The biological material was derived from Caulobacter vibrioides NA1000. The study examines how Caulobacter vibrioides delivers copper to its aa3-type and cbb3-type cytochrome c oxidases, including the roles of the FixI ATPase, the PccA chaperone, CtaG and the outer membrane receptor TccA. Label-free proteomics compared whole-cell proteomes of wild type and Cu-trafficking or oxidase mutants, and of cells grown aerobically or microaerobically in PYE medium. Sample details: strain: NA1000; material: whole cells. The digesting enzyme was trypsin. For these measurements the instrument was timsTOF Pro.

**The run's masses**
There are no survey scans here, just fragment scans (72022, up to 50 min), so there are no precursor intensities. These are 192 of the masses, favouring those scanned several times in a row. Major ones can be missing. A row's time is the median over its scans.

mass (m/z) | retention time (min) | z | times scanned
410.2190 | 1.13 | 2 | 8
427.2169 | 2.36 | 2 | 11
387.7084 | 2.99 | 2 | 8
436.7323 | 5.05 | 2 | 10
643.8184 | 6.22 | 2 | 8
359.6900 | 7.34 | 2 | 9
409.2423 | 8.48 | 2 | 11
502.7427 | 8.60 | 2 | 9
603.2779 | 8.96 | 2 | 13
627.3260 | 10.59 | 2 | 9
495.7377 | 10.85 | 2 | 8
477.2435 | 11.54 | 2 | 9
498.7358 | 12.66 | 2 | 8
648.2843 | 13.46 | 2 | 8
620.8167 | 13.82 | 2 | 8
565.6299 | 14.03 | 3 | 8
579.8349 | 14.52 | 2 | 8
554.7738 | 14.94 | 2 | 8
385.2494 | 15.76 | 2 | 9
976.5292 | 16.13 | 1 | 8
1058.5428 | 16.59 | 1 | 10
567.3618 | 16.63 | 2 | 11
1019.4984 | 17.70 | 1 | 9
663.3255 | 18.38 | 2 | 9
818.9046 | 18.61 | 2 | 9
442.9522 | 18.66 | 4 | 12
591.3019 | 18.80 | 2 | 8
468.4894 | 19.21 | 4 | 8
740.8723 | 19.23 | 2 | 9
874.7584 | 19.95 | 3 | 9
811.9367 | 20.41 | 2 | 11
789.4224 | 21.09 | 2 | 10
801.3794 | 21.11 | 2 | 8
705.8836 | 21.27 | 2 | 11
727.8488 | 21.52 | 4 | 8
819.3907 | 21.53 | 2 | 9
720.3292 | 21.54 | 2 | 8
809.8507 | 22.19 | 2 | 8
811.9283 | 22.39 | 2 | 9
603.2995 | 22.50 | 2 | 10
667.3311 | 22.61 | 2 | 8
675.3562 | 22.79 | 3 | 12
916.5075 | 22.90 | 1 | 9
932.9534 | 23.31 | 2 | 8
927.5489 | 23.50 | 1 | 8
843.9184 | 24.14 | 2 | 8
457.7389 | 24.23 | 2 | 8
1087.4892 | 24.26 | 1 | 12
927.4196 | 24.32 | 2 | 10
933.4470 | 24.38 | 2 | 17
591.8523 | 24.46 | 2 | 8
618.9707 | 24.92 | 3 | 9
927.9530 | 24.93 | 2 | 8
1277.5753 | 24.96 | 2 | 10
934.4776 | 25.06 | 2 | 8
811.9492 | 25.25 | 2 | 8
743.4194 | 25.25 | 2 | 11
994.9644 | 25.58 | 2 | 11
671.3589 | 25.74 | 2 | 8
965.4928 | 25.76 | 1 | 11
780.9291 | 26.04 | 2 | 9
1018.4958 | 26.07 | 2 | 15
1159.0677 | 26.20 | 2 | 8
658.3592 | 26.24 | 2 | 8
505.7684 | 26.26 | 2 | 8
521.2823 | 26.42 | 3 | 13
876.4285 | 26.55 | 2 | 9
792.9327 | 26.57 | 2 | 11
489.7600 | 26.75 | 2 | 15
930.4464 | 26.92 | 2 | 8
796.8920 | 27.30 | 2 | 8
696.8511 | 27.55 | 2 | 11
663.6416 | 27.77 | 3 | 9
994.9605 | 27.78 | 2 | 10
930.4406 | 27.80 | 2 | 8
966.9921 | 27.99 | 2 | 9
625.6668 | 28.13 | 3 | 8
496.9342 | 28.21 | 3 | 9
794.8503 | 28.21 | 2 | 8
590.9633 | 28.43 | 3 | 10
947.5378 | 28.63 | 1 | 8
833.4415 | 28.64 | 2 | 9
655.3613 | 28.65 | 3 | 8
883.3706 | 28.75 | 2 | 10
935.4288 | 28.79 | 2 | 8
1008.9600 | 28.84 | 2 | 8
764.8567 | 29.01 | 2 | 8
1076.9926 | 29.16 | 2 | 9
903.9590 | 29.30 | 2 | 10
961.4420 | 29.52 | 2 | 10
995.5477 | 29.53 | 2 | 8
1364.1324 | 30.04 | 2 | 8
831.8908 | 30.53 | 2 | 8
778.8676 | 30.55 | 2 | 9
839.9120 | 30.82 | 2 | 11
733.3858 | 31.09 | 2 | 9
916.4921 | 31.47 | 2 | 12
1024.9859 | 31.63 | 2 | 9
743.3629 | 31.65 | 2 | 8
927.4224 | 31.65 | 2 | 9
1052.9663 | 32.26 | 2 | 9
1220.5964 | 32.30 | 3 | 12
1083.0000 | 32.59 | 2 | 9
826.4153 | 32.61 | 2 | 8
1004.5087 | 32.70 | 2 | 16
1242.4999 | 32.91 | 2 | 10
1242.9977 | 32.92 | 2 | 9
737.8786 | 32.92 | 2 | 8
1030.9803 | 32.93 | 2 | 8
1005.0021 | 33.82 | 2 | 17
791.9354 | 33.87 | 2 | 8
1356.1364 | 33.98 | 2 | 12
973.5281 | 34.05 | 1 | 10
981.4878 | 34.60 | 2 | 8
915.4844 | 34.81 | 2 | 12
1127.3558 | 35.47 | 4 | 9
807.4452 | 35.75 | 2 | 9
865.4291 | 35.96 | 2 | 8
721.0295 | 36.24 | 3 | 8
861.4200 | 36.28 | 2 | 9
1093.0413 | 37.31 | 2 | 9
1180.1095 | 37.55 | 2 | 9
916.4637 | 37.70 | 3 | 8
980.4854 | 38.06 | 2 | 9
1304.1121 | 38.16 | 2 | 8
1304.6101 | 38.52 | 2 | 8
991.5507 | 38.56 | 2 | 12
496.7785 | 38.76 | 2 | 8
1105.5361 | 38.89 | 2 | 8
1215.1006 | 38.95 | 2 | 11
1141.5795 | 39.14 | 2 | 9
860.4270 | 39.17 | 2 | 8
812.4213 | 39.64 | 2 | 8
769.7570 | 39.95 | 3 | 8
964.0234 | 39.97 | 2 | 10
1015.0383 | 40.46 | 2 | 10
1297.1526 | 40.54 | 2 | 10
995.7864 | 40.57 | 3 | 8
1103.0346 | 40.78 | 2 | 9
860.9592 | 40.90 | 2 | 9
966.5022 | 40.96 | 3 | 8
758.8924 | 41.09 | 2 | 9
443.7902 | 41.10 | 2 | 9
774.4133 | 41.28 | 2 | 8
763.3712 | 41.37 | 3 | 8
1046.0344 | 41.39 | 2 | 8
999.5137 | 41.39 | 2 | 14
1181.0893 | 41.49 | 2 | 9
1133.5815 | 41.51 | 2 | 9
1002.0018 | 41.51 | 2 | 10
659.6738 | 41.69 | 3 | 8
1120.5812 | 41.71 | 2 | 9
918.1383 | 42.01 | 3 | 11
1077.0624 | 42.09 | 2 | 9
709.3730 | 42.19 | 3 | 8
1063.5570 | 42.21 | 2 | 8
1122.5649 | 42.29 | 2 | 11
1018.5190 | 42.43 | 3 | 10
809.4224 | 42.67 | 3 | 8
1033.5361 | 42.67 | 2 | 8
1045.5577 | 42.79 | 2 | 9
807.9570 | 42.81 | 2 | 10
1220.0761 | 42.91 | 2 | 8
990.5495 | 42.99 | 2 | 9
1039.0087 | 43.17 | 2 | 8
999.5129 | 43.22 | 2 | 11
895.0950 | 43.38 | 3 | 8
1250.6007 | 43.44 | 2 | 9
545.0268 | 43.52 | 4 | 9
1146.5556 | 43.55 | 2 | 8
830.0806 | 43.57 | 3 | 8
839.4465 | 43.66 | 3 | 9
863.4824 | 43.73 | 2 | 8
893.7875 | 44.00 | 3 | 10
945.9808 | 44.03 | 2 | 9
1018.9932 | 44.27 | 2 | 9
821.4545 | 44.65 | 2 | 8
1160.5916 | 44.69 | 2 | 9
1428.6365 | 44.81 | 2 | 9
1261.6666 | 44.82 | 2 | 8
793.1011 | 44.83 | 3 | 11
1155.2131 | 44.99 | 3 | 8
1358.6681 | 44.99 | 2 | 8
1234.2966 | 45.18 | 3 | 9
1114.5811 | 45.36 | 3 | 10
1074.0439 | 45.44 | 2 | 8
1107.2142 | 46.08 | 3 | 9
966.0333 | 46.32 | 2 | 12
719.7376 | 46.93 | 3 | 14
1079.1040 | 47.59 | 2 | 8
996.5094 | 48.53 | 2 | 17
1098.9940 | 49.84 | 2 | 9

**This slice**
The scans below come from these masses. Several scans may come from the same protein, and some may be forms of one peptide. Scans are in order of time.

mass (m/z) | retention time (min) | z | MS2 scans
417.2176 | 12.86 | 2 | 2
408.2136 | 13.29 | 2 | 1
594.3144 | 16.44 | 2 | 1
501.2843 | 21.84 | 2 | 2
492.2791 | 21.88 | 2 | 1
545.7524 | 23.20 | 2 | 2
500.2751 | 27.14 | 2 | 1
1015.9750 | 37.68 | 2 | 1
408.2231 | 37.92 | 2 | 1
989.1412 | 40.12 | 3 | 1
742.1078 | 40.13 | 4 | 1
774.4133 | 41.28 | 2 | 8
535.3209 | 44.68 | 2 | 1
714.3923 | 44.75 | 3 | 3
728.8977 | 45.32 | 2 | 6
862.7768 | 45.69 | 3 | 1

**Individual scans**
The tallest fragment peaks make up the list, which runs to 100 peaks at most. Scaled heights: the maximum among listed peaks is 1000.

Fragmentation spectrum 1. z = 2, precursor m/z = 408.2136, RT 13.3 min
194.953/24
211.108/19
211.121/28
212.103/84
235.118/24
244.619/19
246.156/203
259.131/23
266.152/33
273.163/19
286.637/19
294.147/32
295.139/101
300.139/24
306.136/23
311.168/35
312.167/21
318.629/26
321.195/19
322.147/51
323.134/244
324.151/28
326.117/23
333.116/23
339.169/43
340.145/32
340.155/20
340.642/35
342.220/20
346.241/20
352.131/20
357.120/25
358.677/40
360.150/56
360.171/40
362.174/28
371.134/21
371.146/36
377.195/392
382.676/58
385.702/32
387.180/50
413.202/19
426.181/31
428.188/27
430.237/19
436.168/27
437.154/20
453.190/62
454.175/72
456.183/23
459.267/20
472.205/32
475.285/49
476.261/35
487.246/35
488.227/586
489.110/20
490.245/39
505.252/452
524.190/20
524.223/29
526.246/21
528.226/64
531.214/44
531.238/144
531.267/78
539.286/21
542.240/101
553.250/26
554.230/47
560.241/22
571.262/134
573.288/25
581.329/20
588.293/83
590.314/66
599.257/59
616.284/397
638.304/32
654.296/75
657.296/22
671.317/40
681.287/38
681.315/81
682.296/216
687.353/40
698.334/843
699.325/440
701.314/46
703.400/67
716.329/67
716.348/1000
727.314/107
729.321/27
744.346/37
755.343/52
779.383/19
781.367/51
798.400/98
Assigned peaks:
246.156 y2
377.195 y3
505.252 y4
588.293 y5
716.348 y6
358.677 y6^2+
311.168 b3
360.171 y3-NH3
487.246 y4-H2O
488.227 y4-NH3
244.619 y4-NH3^2+
571.262 y5-NH3
698.334 y6-H2O
699.325 y6-NH3
211.108 b2-NH3
294.147 b3-NH3
212.103 int QT[Dehydrated]
Peptide call: VQT[Dehydrated]QMAR (strong)
From: Transcription termination/antitermination protein NusA (nusA, A0A0H3C3M7)

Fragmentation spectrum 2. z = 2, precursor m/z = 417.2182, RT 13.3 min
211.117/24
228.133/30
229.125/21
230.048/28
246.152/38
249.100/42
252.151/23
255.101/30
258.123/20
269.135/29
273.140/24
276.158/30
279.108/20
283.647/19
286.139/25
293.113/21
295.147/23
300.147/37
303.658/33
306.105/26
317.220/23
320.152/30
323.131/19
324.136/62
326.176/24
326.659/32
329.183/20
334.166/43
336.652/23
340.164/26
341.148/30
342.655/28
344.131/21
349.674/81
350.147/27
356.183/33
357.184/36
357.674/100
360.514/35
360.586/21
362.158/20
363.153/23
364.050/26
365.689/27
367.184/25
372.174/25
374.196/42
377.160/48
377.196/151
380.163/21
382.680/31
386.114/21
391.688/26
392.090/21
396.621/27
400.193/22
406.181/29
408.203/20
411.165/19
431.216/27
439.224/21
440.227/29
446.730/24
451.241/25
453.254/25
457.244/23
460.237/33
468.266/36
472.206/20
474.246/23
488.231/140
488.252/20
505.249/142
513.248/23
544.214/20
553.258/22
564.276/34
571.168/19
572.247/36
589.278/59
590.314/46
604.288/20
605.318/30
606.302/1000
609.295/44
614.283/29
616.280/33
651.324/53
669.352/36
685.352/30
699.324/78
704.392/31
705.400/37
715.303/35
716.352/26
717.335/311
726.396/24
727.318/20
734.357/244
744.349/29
Against scan 1, the neutral mass is about 18.01 Da heavier. Recurring here: that scan's y2, y3 and y4. Shifted by that mass: scan 1's b3 to 329.183, y5 to 606.302, y6 to 734.357.
Assigned peaks:
246.152 y2
377.196 y3
505.249 y4
606.302 y5
303.658 y5^2+
734.357 y6
228.133 b2
329.183 b3
457.244 b4
488.231 y4-NH3
589.278 y5-NH3
295.147 y5-NH3^2+
716.352 y6-H2O
717.335 y6-NH3
439.224 b4-H2O
Peptide call: VQTQMAR (very strong)
From: Transcription termination/antitermination protein NusA (nusA, A0A0H3C3M7)

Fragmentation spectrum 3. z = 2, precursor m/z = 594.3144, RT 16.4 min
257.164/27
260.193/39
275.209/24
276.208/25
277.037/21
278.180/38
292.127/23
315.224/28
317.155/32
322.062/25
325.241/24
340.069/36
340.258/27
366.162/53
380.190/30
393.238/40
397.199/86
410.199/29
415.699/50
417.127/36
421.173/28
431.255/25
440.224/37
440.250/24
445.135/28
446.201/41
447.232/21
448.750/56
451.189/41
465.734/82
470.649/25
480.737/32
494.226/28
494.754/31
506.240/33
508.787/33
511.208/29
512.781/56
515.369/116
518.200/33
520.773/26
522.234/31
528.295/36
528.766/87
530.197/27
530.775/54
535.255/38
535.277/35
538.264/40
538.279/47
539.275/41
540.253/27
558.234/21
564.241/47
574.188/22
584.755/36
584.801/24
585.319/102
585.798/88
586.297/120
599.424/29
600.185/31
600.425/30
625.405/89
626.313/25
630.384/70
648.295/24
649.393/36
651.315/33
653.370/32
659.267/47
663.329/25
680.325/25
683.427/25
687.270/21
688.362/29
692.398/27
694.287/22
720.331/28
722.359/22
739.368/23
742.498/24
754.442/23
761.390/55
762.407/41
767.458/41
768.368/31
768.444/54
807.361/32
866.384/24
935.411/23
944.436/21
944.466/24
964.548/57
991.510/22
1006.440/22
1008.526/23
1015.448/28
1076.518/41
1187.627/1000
Assigned peaks:
515.369 y4
630.384 y5
767.458 y6
448.750 y7^2+
512.781 y9^2+
292.127 b3
421.173 b4
558.234 b5
585.798 prec-NH3^2+
1187.627 prec
586.297 prec-NH3^2+ isotope
Peptide call: YGAEHDIRVK (strong)
From: Transcription termination/antitermination protein NusA (nusA, A0A0H3C3M7)

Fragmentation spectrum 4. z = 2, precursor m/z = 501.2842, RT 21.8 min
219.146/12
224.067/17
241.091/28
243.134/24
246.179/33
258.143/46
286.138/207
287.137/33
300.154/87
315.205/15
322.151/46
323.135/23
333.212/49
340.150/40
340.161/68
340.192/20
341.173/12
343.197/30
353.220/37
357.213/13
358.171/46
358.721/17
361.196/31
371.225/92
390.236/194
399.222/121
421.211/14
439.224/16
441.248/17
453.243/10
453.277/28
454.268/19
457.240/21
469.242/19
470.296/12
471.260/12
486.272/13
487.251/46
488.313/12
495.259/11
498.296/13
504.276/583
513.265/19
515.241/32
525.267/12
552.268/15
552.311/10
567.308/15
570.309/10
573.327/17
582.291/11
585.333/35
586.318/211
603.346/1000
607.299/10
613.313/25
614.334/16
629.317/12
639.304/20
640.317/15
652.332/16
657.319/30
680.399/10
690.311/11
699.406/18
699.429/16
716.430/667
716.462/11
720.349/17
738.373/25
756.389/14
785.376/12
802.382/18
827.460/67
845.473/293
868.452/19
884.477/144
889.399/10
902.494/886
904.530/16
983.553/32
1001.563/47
Assigned peaks:
246.179 y2
333.212 y3
390.236 y4
504.276 y5
603.346 y6
716.430 y7
358.721 y7^2+
845.473 y8
902.494 y9
286.138 b3
399.222 b4
498.296 b5
756.389 b8
315.205 y3-H2O
486.272 y5-H2O
487.251 y5-NH3
585.333 y6-H2O
586.318 y6-NH3
699.406 y7-NH3
827.460 y8-H2O
884.477 y9-H2O
652.332 b7-NH3
738.373 b8-H2O
258.143 a3
470.296 a5
1001.563 prec
243.134 int EI
300.154 int GEI
358.171 int VNGS
Peptide call: VGEIVNGSVK (very strong)
From: Transcription termination/antitermination protein NusA (nusA, A0A0H3C3M7)

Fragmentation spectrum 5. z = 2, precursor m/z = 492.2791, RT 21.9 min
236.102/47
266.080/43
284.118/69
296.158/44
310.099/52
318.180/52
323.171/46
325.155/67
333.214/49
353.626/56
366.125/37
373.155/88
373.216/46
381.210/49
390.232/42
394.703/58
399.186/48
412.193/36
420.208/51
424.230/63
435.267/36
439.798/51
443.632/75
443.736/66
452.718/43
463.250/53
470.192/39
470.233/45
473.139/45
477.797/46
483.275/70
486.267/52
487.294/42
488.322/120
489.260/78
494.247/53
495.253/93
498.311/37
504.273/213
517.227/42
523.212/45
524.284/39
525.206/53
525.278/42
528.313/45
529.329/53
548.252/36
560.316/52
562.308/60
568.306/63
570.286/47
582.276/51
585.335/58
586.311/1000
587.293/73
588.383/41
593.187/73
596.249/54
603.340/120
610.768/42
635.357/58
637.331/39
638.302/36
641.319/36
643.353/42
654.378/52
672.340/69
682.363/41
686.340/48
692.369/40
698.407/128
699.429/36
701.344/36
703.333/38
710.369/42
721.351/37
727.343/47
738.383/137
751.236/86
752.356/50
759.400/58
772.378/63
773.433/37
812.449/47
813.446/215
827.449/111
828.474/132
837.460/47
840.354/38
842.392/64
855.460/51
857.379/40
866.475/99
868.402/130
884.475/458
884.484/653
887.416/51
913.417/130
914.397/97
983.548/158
Against scan 4, this peptide measures about 18.01 Da lighter. Shared peaks include scan 4's y3, y4, y5 and y6. Moved by the same mass: scan 4's b4 to 381.210, b8 to 738.383, y8 to 827.449, y9 to 884.484.
Assigned peaks:
333.214 y3
390.232 y4
504.273 y5
603.340 y6
827.449 y8
884.484 y9
381.210 b4
738.383 b8
837.460 b9
486.267 y5-H2O
585.335 y6-H2O
586.311 y6-NH3
698.407 y7-H2O
866.475 y9-H2O
721.351 b8-NH3
483.275 prec-H2O^2+
983.548 prec
Peptide call: VGE[Dehydrated]IVNGSVK (weak)
From: Transcription termination/antitermination protein NusA (nusA, A0A0H3C3M7), if the peptide is right

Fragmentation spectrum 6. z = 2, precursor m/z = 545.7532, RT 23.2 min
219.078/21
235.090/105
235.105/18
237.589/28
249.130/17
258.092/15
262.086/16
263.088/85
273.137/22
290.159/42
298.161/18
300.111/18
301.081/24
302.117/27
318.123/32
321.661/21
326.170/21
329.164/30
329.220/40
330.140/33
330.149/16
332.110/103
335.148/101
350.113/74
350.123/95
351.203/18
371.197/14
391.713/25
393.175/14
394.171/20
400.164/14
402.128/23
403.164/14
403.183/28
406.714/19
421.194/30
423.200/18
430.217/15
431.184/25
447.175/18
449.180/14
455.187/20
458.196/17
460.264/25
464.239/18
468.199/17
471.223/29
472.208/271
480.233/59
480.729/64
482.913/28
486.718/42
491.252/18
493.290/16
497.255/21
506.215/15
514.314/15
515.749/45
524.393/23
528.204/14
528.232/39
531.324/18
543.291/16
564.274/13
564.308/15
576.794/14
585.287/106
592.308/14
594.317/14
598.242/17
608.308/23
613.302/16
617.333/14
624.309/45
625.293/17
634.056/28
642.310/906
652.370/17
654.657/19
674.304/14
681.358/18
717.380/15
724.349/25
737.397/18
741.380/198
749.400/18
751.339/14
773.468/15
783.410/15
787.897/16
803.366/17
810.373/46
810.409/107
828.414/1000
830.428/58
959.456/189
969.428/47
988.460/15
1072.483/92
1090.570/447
Assigned peaks:
335.148 y2
472.208 y3
585.287 y4
642.310 y5
321.661 y5^2+
741.380 y6
371.197 y6^2+
828.414 y7
959.456 y8
480.233 y8^2+
263.088 b2
350.123 b3
449.180 b4
506.215 b5
318.123 y2-NH3
455.187 y3-NH3
625.293 y5-NH3
724.349 y6-NH3
810.409 y7-H2O
471.223 y8-H2O^2+
332.110 b3-H2O
431.184 b4-H2O
235.090 a2
421.194 a4
219.078 int MS
468.199 int GLHC[Carbamidomethyl]
Peptide call: MMSVGLHC[Carbamidomethyl]R (very strong)
From: Chitooligosaccharide deacetylase (CCNA_02688, A0A0H3CB99)

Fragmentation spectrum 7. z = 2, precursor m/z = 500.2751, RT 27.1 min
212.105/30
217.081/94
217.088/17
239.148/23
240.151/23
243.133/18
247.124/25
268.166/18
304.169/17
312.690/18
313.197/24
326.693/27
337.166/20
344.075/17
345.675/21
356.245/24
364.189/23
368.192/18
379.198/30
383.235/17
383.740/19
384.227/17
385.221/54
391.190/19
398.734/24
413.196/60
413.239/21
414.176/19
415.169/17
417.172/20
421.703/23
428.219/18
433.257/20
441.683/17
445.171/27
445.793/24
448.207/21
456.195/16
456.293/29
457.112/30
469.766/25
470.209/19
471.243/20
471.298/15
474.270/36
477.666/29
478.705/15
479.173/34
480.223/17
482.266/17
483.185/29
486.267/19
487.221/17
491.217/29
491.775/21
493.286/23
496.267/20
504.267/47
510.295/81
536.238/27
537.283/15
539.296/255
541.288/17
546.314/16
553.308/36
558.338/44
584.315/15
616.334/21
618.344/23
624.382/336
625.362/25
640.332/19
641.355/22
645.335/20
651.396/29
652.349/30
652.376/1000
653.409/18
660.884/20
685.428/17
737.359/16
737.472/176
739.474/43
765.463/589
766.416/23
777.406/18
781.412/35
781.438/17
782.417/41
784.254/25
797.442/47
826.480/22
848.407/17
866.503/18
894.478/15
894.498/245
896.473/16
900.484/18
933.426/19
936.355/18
Assigned peaks:
900.484 y8
385.221 b3
482.266 b4
539.296 b5
652.376 b6
326.693 b6^2+
765.463 b7
383.235 b7^2+
894.498 b8
217.081 y2-H2O
239.148 b2-NH3
368.192 b3-NH3
624.382 a6
737.472 a7
243.133 int LE
268.166 int PGI
413.239 int GILE
510.295 int PGILE
Peptide call: VREPGILES (very strong)
From: Transcription termination/antitermination protein NusA (nusA, A0A0H3C3M7)

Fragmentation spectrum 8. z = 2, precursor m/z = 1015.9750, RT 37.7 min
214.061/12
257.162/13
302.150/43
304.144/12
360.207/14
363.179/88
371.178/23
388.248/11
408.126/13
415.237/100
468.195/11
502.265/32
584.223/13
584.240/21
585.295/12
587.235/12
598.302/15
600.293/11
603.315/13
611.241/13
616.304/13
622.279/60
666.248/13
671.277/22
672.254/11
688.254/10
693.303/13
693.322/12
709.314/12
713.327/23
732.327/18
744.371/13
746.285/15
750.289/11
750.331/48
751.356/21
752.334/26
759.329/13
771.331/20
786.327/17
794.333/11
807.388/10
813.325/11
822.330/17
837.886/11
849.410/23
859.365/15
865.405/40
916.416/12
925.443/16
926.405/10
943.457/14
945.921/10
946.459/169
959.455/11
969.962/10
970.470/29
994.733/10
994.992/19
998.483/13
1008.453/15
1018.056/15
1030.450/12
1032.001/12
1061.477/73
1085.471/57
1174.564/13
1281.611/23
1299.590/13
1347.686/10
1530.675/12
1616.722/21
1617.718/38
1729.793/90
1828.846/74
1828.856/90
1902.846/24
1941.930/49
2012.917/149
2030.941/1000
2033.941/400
Assigned peaks:
363.179 y3
622.279 y5
693.322 y6
750.331 y7
849.410 y8
946.459 y9
1061.477 y10
1174.564 y11
1616.722 y16
1729.793 y17
865.405 y17^2+
1828.856 y18
302.150 b3
415.237 b4
502.265 b5
616.304 b6
713.327 b7
970.470 b10
1281.611 b13
598.302 b6-H2O
752.334 b8-H2O
2030.941 prec
1617.718 y16 isotope
Peptide call: MAVISND[Dehydrated]GSIDPVGAC[Carbamidomethyl]VGMR (weak); MAVISNDGS[Dehydrated]IDPVGAC[Carbamidomethyl]VGMR (very weak); MAVIS[Dehydrated]NDGSIDPVGAC[Carbamidomethyl]VGMR (very weak)
These differ only in where the modification sits.
From: Transcription termination/antitermination protein NusA (nusA, A0A0H3C3M7)

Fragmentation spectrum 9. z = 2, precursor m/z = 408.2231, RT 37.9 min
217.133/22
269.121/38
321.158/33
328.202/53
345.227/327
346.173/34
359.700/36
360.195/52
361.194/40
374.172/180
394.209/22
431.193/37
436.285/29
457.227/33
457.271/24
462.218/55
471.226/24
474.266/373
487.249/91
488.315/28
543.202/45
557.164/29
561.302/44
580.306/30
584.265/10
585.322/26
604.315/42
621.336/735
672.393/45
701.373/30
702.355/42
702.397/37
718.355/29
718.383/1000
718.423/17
Assigned peaks:
345.227 y3
474.266 y4
621.336 y5
718.383 y6
359.700 y6^2+
471.226 b4
328.202 y3-NH3
604.315 y5-NH3
701.373 y6-NH3
374.172 int PFE
Peptide call: PPFEIGR (very strong)
From: Transcription termination/antitermination protein NusA (nusA, A0A0H3C3M7)

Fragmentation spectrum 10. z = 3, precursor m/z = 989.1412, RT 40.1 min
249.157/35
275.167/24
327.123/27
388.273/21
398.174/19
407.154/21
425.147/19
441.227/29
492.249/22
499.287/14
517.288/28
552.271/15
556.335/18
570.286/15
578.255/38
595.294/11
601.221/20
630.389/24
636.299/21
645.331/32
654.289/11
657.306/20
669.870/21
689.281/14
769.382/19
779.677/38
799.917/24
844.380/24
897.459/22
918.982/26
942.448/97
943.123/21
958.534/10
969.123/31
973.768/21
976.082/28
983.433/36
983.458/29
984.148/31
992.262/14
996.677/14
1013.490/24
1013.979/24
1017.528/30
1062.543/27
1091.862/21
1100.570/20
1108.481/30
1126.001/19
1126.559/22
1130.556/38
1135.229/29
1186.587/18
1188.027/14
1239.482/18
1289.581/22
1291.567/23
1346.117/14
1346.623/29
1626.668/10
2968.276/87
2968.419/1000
Assigned peaks:
275.167 y2
517.288 y4
630.389 y5
1130.556 y19^2+
578.255 b4
942.448 b7
1289.581 b21^2+
1346.117 b22^2+
499.287 y4-H2O
689.281 b5-NH3
983.458 prec-NH3^3+
1346.623 b22^2+ isotope
Peptide call: WIDYQHVSPDQEMEHIQQAIEIQK (strong)
From: Chitooligosaccharide deacetylase (CCNA_02688, A0A0H3CB99)

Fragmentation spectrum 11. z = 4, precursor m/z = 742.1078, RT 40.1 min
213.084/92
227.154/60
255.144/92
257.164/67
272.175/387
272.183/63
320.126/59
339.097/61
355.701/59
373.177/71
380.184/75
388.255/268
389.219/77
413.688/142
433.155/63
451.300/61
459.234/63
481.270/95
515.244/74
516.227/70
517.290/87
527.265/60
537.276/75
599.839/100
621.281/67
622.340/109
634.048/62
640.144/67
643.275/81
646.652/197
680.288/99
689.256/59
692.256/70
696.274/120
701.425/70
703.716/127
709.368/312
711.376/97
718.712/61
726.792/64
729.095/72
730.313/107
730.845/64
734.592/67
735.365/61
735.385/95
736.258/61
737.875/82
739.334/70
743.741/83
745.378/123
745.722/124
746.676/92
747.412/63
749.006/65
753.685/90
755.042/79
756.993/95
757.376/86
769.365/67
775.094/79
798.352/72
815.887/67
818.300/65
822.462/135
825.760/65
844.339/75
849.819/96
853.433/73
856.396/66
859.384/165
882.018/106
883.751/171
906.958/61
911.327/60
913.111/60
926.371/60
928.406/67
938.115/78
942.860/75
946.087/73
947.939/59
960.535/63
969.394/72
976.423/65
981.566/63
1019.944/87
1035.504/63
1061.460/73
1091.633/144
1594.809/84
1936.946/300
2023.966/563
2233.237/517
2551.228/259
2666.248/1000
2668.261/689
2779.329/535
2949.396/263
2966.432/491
Assigned peaks:
388.255 y3
517.290 y4
701.425 y6
1936.946 y16
2023.966 y17
2551.228 y21
2666.248 y22
2779.329 y23
515.244 b8^2+
621.281 b10^2+
272.175 a2
Peptide call: WIDYQHVSPDQEMEHIQQAIEIQK (strong)
From: Chitooligosaccharide deacetylase (CCNA_02688, A0A0H3CB99)

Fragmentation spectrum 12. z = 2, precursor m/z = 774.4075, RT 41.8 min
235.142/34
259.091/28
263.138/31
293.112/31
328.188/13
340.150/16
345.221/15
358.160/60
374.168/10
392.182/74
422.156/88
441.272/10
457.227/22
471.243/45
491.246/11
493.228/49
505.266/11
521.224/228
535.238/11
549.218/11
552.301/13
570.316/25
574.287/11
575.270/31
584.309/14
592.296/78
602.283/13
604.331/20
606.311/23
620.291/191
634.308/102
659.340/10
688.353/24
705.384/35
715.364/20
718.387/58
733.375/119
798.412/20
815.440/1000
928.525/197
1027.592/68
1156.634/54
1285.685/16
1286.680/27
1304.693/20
Assigned peaks:
345.221 y3
718.387 y6
815.440 y7
928.525 y8
1027.592 y9
1156.634 y10
1285.685 y11
263.138 b2
392.182 b3
521.224 b4
620.291 b5
733.375 b6
798.412 y7-NH3
374.168 b3-H2O
602.283 b5-H2O
715.364 b6-H2O
235.142 a2
493.228 a4
592.296 a5
705.384 a6
259.091 int EE
293.112 int YE
340.150 int EEV-H2O
358.160 int EEV
422.156 int YEE
471.243 int EEVL
584.309 int PPFEI
Peptide call: VYEEVLPPFEIGR (very strong)
From: Transcription termination/antitermination protein NusA (nusA, A0A0H3C3M7)

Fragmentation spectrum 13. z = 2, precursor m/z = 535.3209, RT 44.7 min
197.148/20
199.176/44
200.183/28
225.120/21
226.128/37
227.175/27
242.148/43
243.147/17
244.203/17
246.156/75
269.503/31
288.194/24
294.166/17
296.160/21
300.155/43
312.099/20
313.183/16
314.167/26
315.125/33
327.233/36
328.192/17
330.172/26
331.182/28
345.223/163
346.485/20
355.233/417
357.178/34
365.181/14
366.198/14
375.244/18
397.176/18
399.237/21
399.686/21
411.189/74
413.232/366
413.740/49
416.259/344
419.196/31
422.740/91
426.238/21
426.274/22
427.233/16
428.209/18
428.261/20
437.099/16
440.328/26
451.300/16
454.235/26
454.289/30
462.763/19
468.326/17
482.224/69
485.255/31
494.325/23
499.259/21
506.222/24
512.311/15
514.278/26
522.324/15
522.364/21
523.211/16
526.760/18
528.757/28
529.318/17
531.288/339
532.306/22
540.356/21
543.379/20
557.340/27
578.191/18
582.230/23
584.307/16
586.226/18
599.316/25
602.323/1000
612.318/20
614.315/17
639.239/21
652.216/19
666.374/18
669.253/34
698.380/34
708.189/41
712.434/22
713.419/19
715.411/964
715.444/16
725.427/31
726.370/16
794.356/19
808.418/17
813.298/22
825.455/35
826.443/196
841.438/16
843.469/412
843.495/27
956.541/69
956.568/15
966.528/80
Assigned peaks:
246.156 y2
345.223 y3
416.259 y4
531.288 y5
602.323 y6
715.411 y7
843.469 y8
956.541 y9
227.175 b2
355.233 b3
725.427 b7
328.192 y3-NH3
399.237 y4-NH3
584.307 y6-H2O
698.380 y7-NH3
825.455 y8-H2O
826.443 y8-NH3
413.232 y8-H2O^2+
522.324 b5-NH3
327.233 a3
242.148 int LQ
300.155 int IAD
357.178 int ADAV
Peptide call: LLQIADAVAR (very strong)
From: Transcription termination/antitermination protein NusA (nusA, A0A0H3C3M7)

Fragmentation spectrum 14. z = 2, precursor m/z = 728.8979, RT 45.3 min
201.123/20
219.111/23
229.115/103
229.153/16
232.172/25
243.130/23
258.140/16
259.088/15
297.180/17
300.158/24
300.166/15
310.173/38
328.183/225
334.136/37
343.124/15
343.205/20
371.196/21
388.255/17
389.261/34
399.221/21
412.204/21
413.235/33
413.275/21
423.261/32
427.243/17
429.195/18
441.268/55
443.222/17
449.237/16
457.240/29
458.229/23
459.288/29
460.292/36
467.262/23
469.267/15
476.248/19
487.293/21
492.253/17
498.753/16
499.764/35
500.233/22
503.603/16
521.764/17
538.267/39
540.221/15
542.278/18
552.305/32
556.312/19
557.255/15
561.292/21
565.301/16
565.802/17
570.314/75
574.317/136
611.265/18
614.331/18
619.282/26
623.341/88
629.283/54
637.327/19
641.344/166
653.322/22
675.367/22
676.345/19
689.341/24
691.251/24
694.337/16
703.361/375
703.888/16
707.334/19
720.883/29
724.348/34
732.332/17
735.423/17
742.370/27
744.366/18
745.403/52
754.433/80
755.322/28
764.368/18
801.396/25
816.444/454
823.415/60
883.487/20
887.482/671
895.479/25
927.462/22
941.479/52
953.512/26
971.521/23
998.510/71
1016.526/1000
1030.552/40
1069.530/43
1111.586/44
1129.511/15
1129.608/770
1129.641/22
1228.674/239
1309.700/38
Assigned peaks:
388.255 y3
459.288 y4
574.317 y5
703.361 y6
816.444 y7
887.482 y8
1016.526 y9
1129.608 y10
565.301 y10^2+
1228.674 y11
229.115 b2
328.183 b3
441.268 b4
570.314 b5
641.344 b6
754.433 b7
883.487 b8
998.510 b9
1069.530 b10
258.140 y2-NH3
556.312 y5-H2O
499.764 y9-H2O^2+
1111.586 y10-H2O
310.173 b3-H2O
423.261 b4-H2O
552.305 b5-H2O
623.341 b6-H2O
201.123 a2
413.275 a4
413.235 int VIEA
429.195 int AIED
565.802 y10^2+ isotope
Peptide call: EVVIEAIEDALQK (very strong)
From: Transcription termination/antitermination protein NusA (nusA, A0A0H3C3M7)

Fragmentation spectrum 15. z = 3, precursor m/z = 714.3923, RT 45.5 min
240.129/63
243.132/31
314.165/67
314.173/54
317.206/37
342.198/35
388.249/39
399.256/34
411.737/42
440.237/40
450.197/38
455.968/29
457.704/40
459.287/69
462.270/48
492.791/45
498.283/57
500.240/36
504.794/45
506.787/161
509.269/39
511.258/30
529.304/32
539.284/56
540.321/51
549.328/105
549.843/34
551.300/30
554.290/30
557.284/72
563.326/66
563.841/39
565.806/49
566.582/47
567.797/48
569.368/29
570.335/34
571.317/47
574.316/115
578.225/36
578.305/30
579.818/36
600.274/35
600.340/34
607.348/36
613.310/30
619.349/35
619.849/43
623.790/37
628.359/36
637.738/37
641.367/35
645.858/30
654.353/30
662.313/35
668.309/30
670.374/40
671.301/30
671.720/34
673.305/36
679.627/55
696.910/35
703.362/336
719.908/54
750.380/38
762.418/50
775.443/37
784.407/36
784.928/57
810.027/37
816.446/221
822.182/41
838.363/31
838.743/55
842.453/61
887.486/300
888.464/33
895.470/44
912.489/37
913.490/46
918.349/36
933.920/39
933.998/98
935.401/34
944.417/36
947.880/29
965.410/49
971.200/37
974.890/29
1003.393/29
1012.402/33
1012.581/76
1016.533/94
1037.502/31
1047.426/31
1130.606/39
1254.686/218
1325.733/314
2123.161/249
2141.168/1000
Against scan 14, this peptide measures about 684.37 Da heavier. Shared peaks include that scan's y3, y4, y5, y6, y7, y8 and y9. Shifted by that mass: that scan's b2 to 913.490 (b8 here), b5 to 1254.686 (b11 here), b6 to 1325.733 (b12 here).
Assigned peaks:
388.249 y3
459.287 y4
574.316 y5
703.362 y6
816.446 y7
887.486 y8
1016.533 y9
557.284 b5
913.490 b8
1012.581 b9
506.787 b9^2+
563.326 b10^2+
1254.686 b11
1325.733 b12
719.908 b13^2+
933.998 b17^2+
240.129 b2-H2O
539.284 b5-H2O
895.470 b8-H2O
498.283 b9-NH3^2+
619.349 b11-NH3^2+
654.353 b12-H2O^2+
775.443 b14-H2O^2+
2141.168 prec
342.198 int VIE
619.849 b11-NH3^2+ isotope
Peptide call: EKGIEKEVVIEAIEDALQK (very strong)
From: Transcription termination/antitermination protein NusA (nusA, A0A0H3C3M7)

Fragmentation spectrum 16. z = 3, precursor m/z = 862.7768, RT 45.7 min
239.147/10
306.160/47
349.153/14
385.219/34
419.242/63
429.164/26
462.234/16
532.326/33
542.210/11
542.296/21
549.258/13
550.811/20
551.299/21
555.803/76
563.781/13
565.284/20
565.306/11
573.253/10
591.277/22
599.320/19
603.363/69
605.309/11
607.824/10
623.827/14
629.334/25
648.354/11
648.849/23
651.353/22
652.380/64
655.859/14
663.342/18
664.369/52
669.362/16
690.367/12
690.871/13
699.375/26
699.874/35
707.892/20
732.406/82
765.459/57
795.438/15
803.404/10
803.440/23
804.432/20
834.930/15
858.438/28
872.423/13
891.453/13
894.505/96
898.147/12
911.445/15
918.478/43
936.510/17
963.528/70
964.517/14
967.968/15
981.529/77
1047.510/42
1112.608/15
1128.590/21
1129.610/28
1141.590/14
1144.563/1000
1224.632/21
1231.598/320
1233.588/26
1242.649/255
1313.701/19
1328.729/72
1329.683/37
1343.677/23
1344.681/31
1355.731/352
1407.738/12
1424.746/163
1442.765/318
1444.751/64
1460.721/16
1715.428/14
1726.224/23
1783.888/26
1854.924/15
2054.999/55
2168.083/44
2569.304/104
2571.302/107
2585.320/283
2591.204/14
Against scan 7, the neutral mass is about 1586.77 Da heavier. The peaks in common include scan 7's b3, b6, b7 and b8.
Assigned peaks:
306.160 y2
419.242 y3
532.326 y4
603.363 y5
732.406 y6
803.440 y7
918.478 y8
1047.510 y9
1144.563 y10
1231.598 y11
1344.681 y12
803.404 y14^2+
911.445 y16^2+
967.968 y17^2+
385.219 b3
652.380 b6
765.459 b7
894.505 b8
981.529 b9
1128.590 b10
1242.649 b11
1355.731 b12
1442.765 b13
834.930 b15^2+
1783.888 b16
1854.924 b17
2054.999 b19
2168.083 b20
563.781 y10-H2O^2+
239.147 b2-NH3
963.528 b9-H2O
964.517 b9-NH3
555.803 b10-H2O^2+
1224.632 b11-H2O
669.362 b12-H2O^2+
1424.746 b13-H2O
349.153 int SFN
429.164 int SPED
462.234 int SFNL
542.210 int PEDAE
Peptide call: VREPGILESFNLSPEDAEALIMR (very strong)
From: Transcription termination/antitermination protein NusA (nusA, A0A0H3C3M7)

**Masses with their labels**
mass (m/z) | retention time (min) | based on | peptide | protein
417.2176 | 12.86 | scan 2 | VQTQMAR | nusA
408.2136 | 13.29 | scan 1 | VQT[Dehydrated]QMAR | nusA
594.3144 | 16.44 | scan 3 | YGAEHDIRVK | nusA
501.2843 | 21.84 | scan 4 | VGEIVNGSVK | nusA
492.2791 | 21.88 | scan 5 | VGE[Dehydrated]IVNGSVK (uncertain) | nusA, if the peptide is right
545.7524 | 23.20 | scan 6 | MMSVGLHC[Carbamidomethyl]R | Chitooligosaccharide deacetylase (A0A0H3CB99)
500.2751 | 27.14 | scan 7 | VREPGILES | nusA
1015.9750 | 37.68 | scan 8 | MAVISND[Dehydrated]GSIDPVGAC[Carbamidomethyl]VGMR (site uncertain) | nusA
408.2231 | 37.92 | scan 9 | PPFEIGR | nusA
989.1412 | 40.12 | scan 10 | WIDYQHVSPDQEMEHIQQAIEIQK | Chitooligosaccharide deacetylase (A0A0H3CB99)
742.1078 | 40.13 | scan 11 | WIDYQHVSPDQEMEHIQQAIEIQK | Chitooligosaccharide deacetylase (A0A0H3CB99)
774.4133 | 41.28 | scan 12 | VYEEVLPPFEIGR | nusA
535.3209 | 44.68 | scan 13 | LLQIADAVAR | nusA
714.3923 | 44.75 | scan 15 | EKGIEKEVVIEAIEDALQK | nusA
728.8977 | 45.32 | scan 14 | EVVIEAIEDALQK | nusA
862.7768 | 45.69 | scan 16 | VREPGILESFNLSPEDAEALIMR | nusA

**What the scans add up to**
- Scans 1, 2, 3, 4, 7, 8, 9, 12, 13, 14, 15 and 16: 11 peptides of Transcription termination/antitermination protein NusA (nusA, A0A0H3C3M7). These scans cover residues 12-40, 46-55, 102-121, 144-153, 245-264 and 488-510 of its 548 residues. Scan 5 may belong here too.
- Scans 6, 10 and 11: 2 peptides of Chitooligosaccharide deacetylase (CCNA_02688, A0A0H3CB99). These scans cover residues 128-151 and 249-257 of its 304 residues.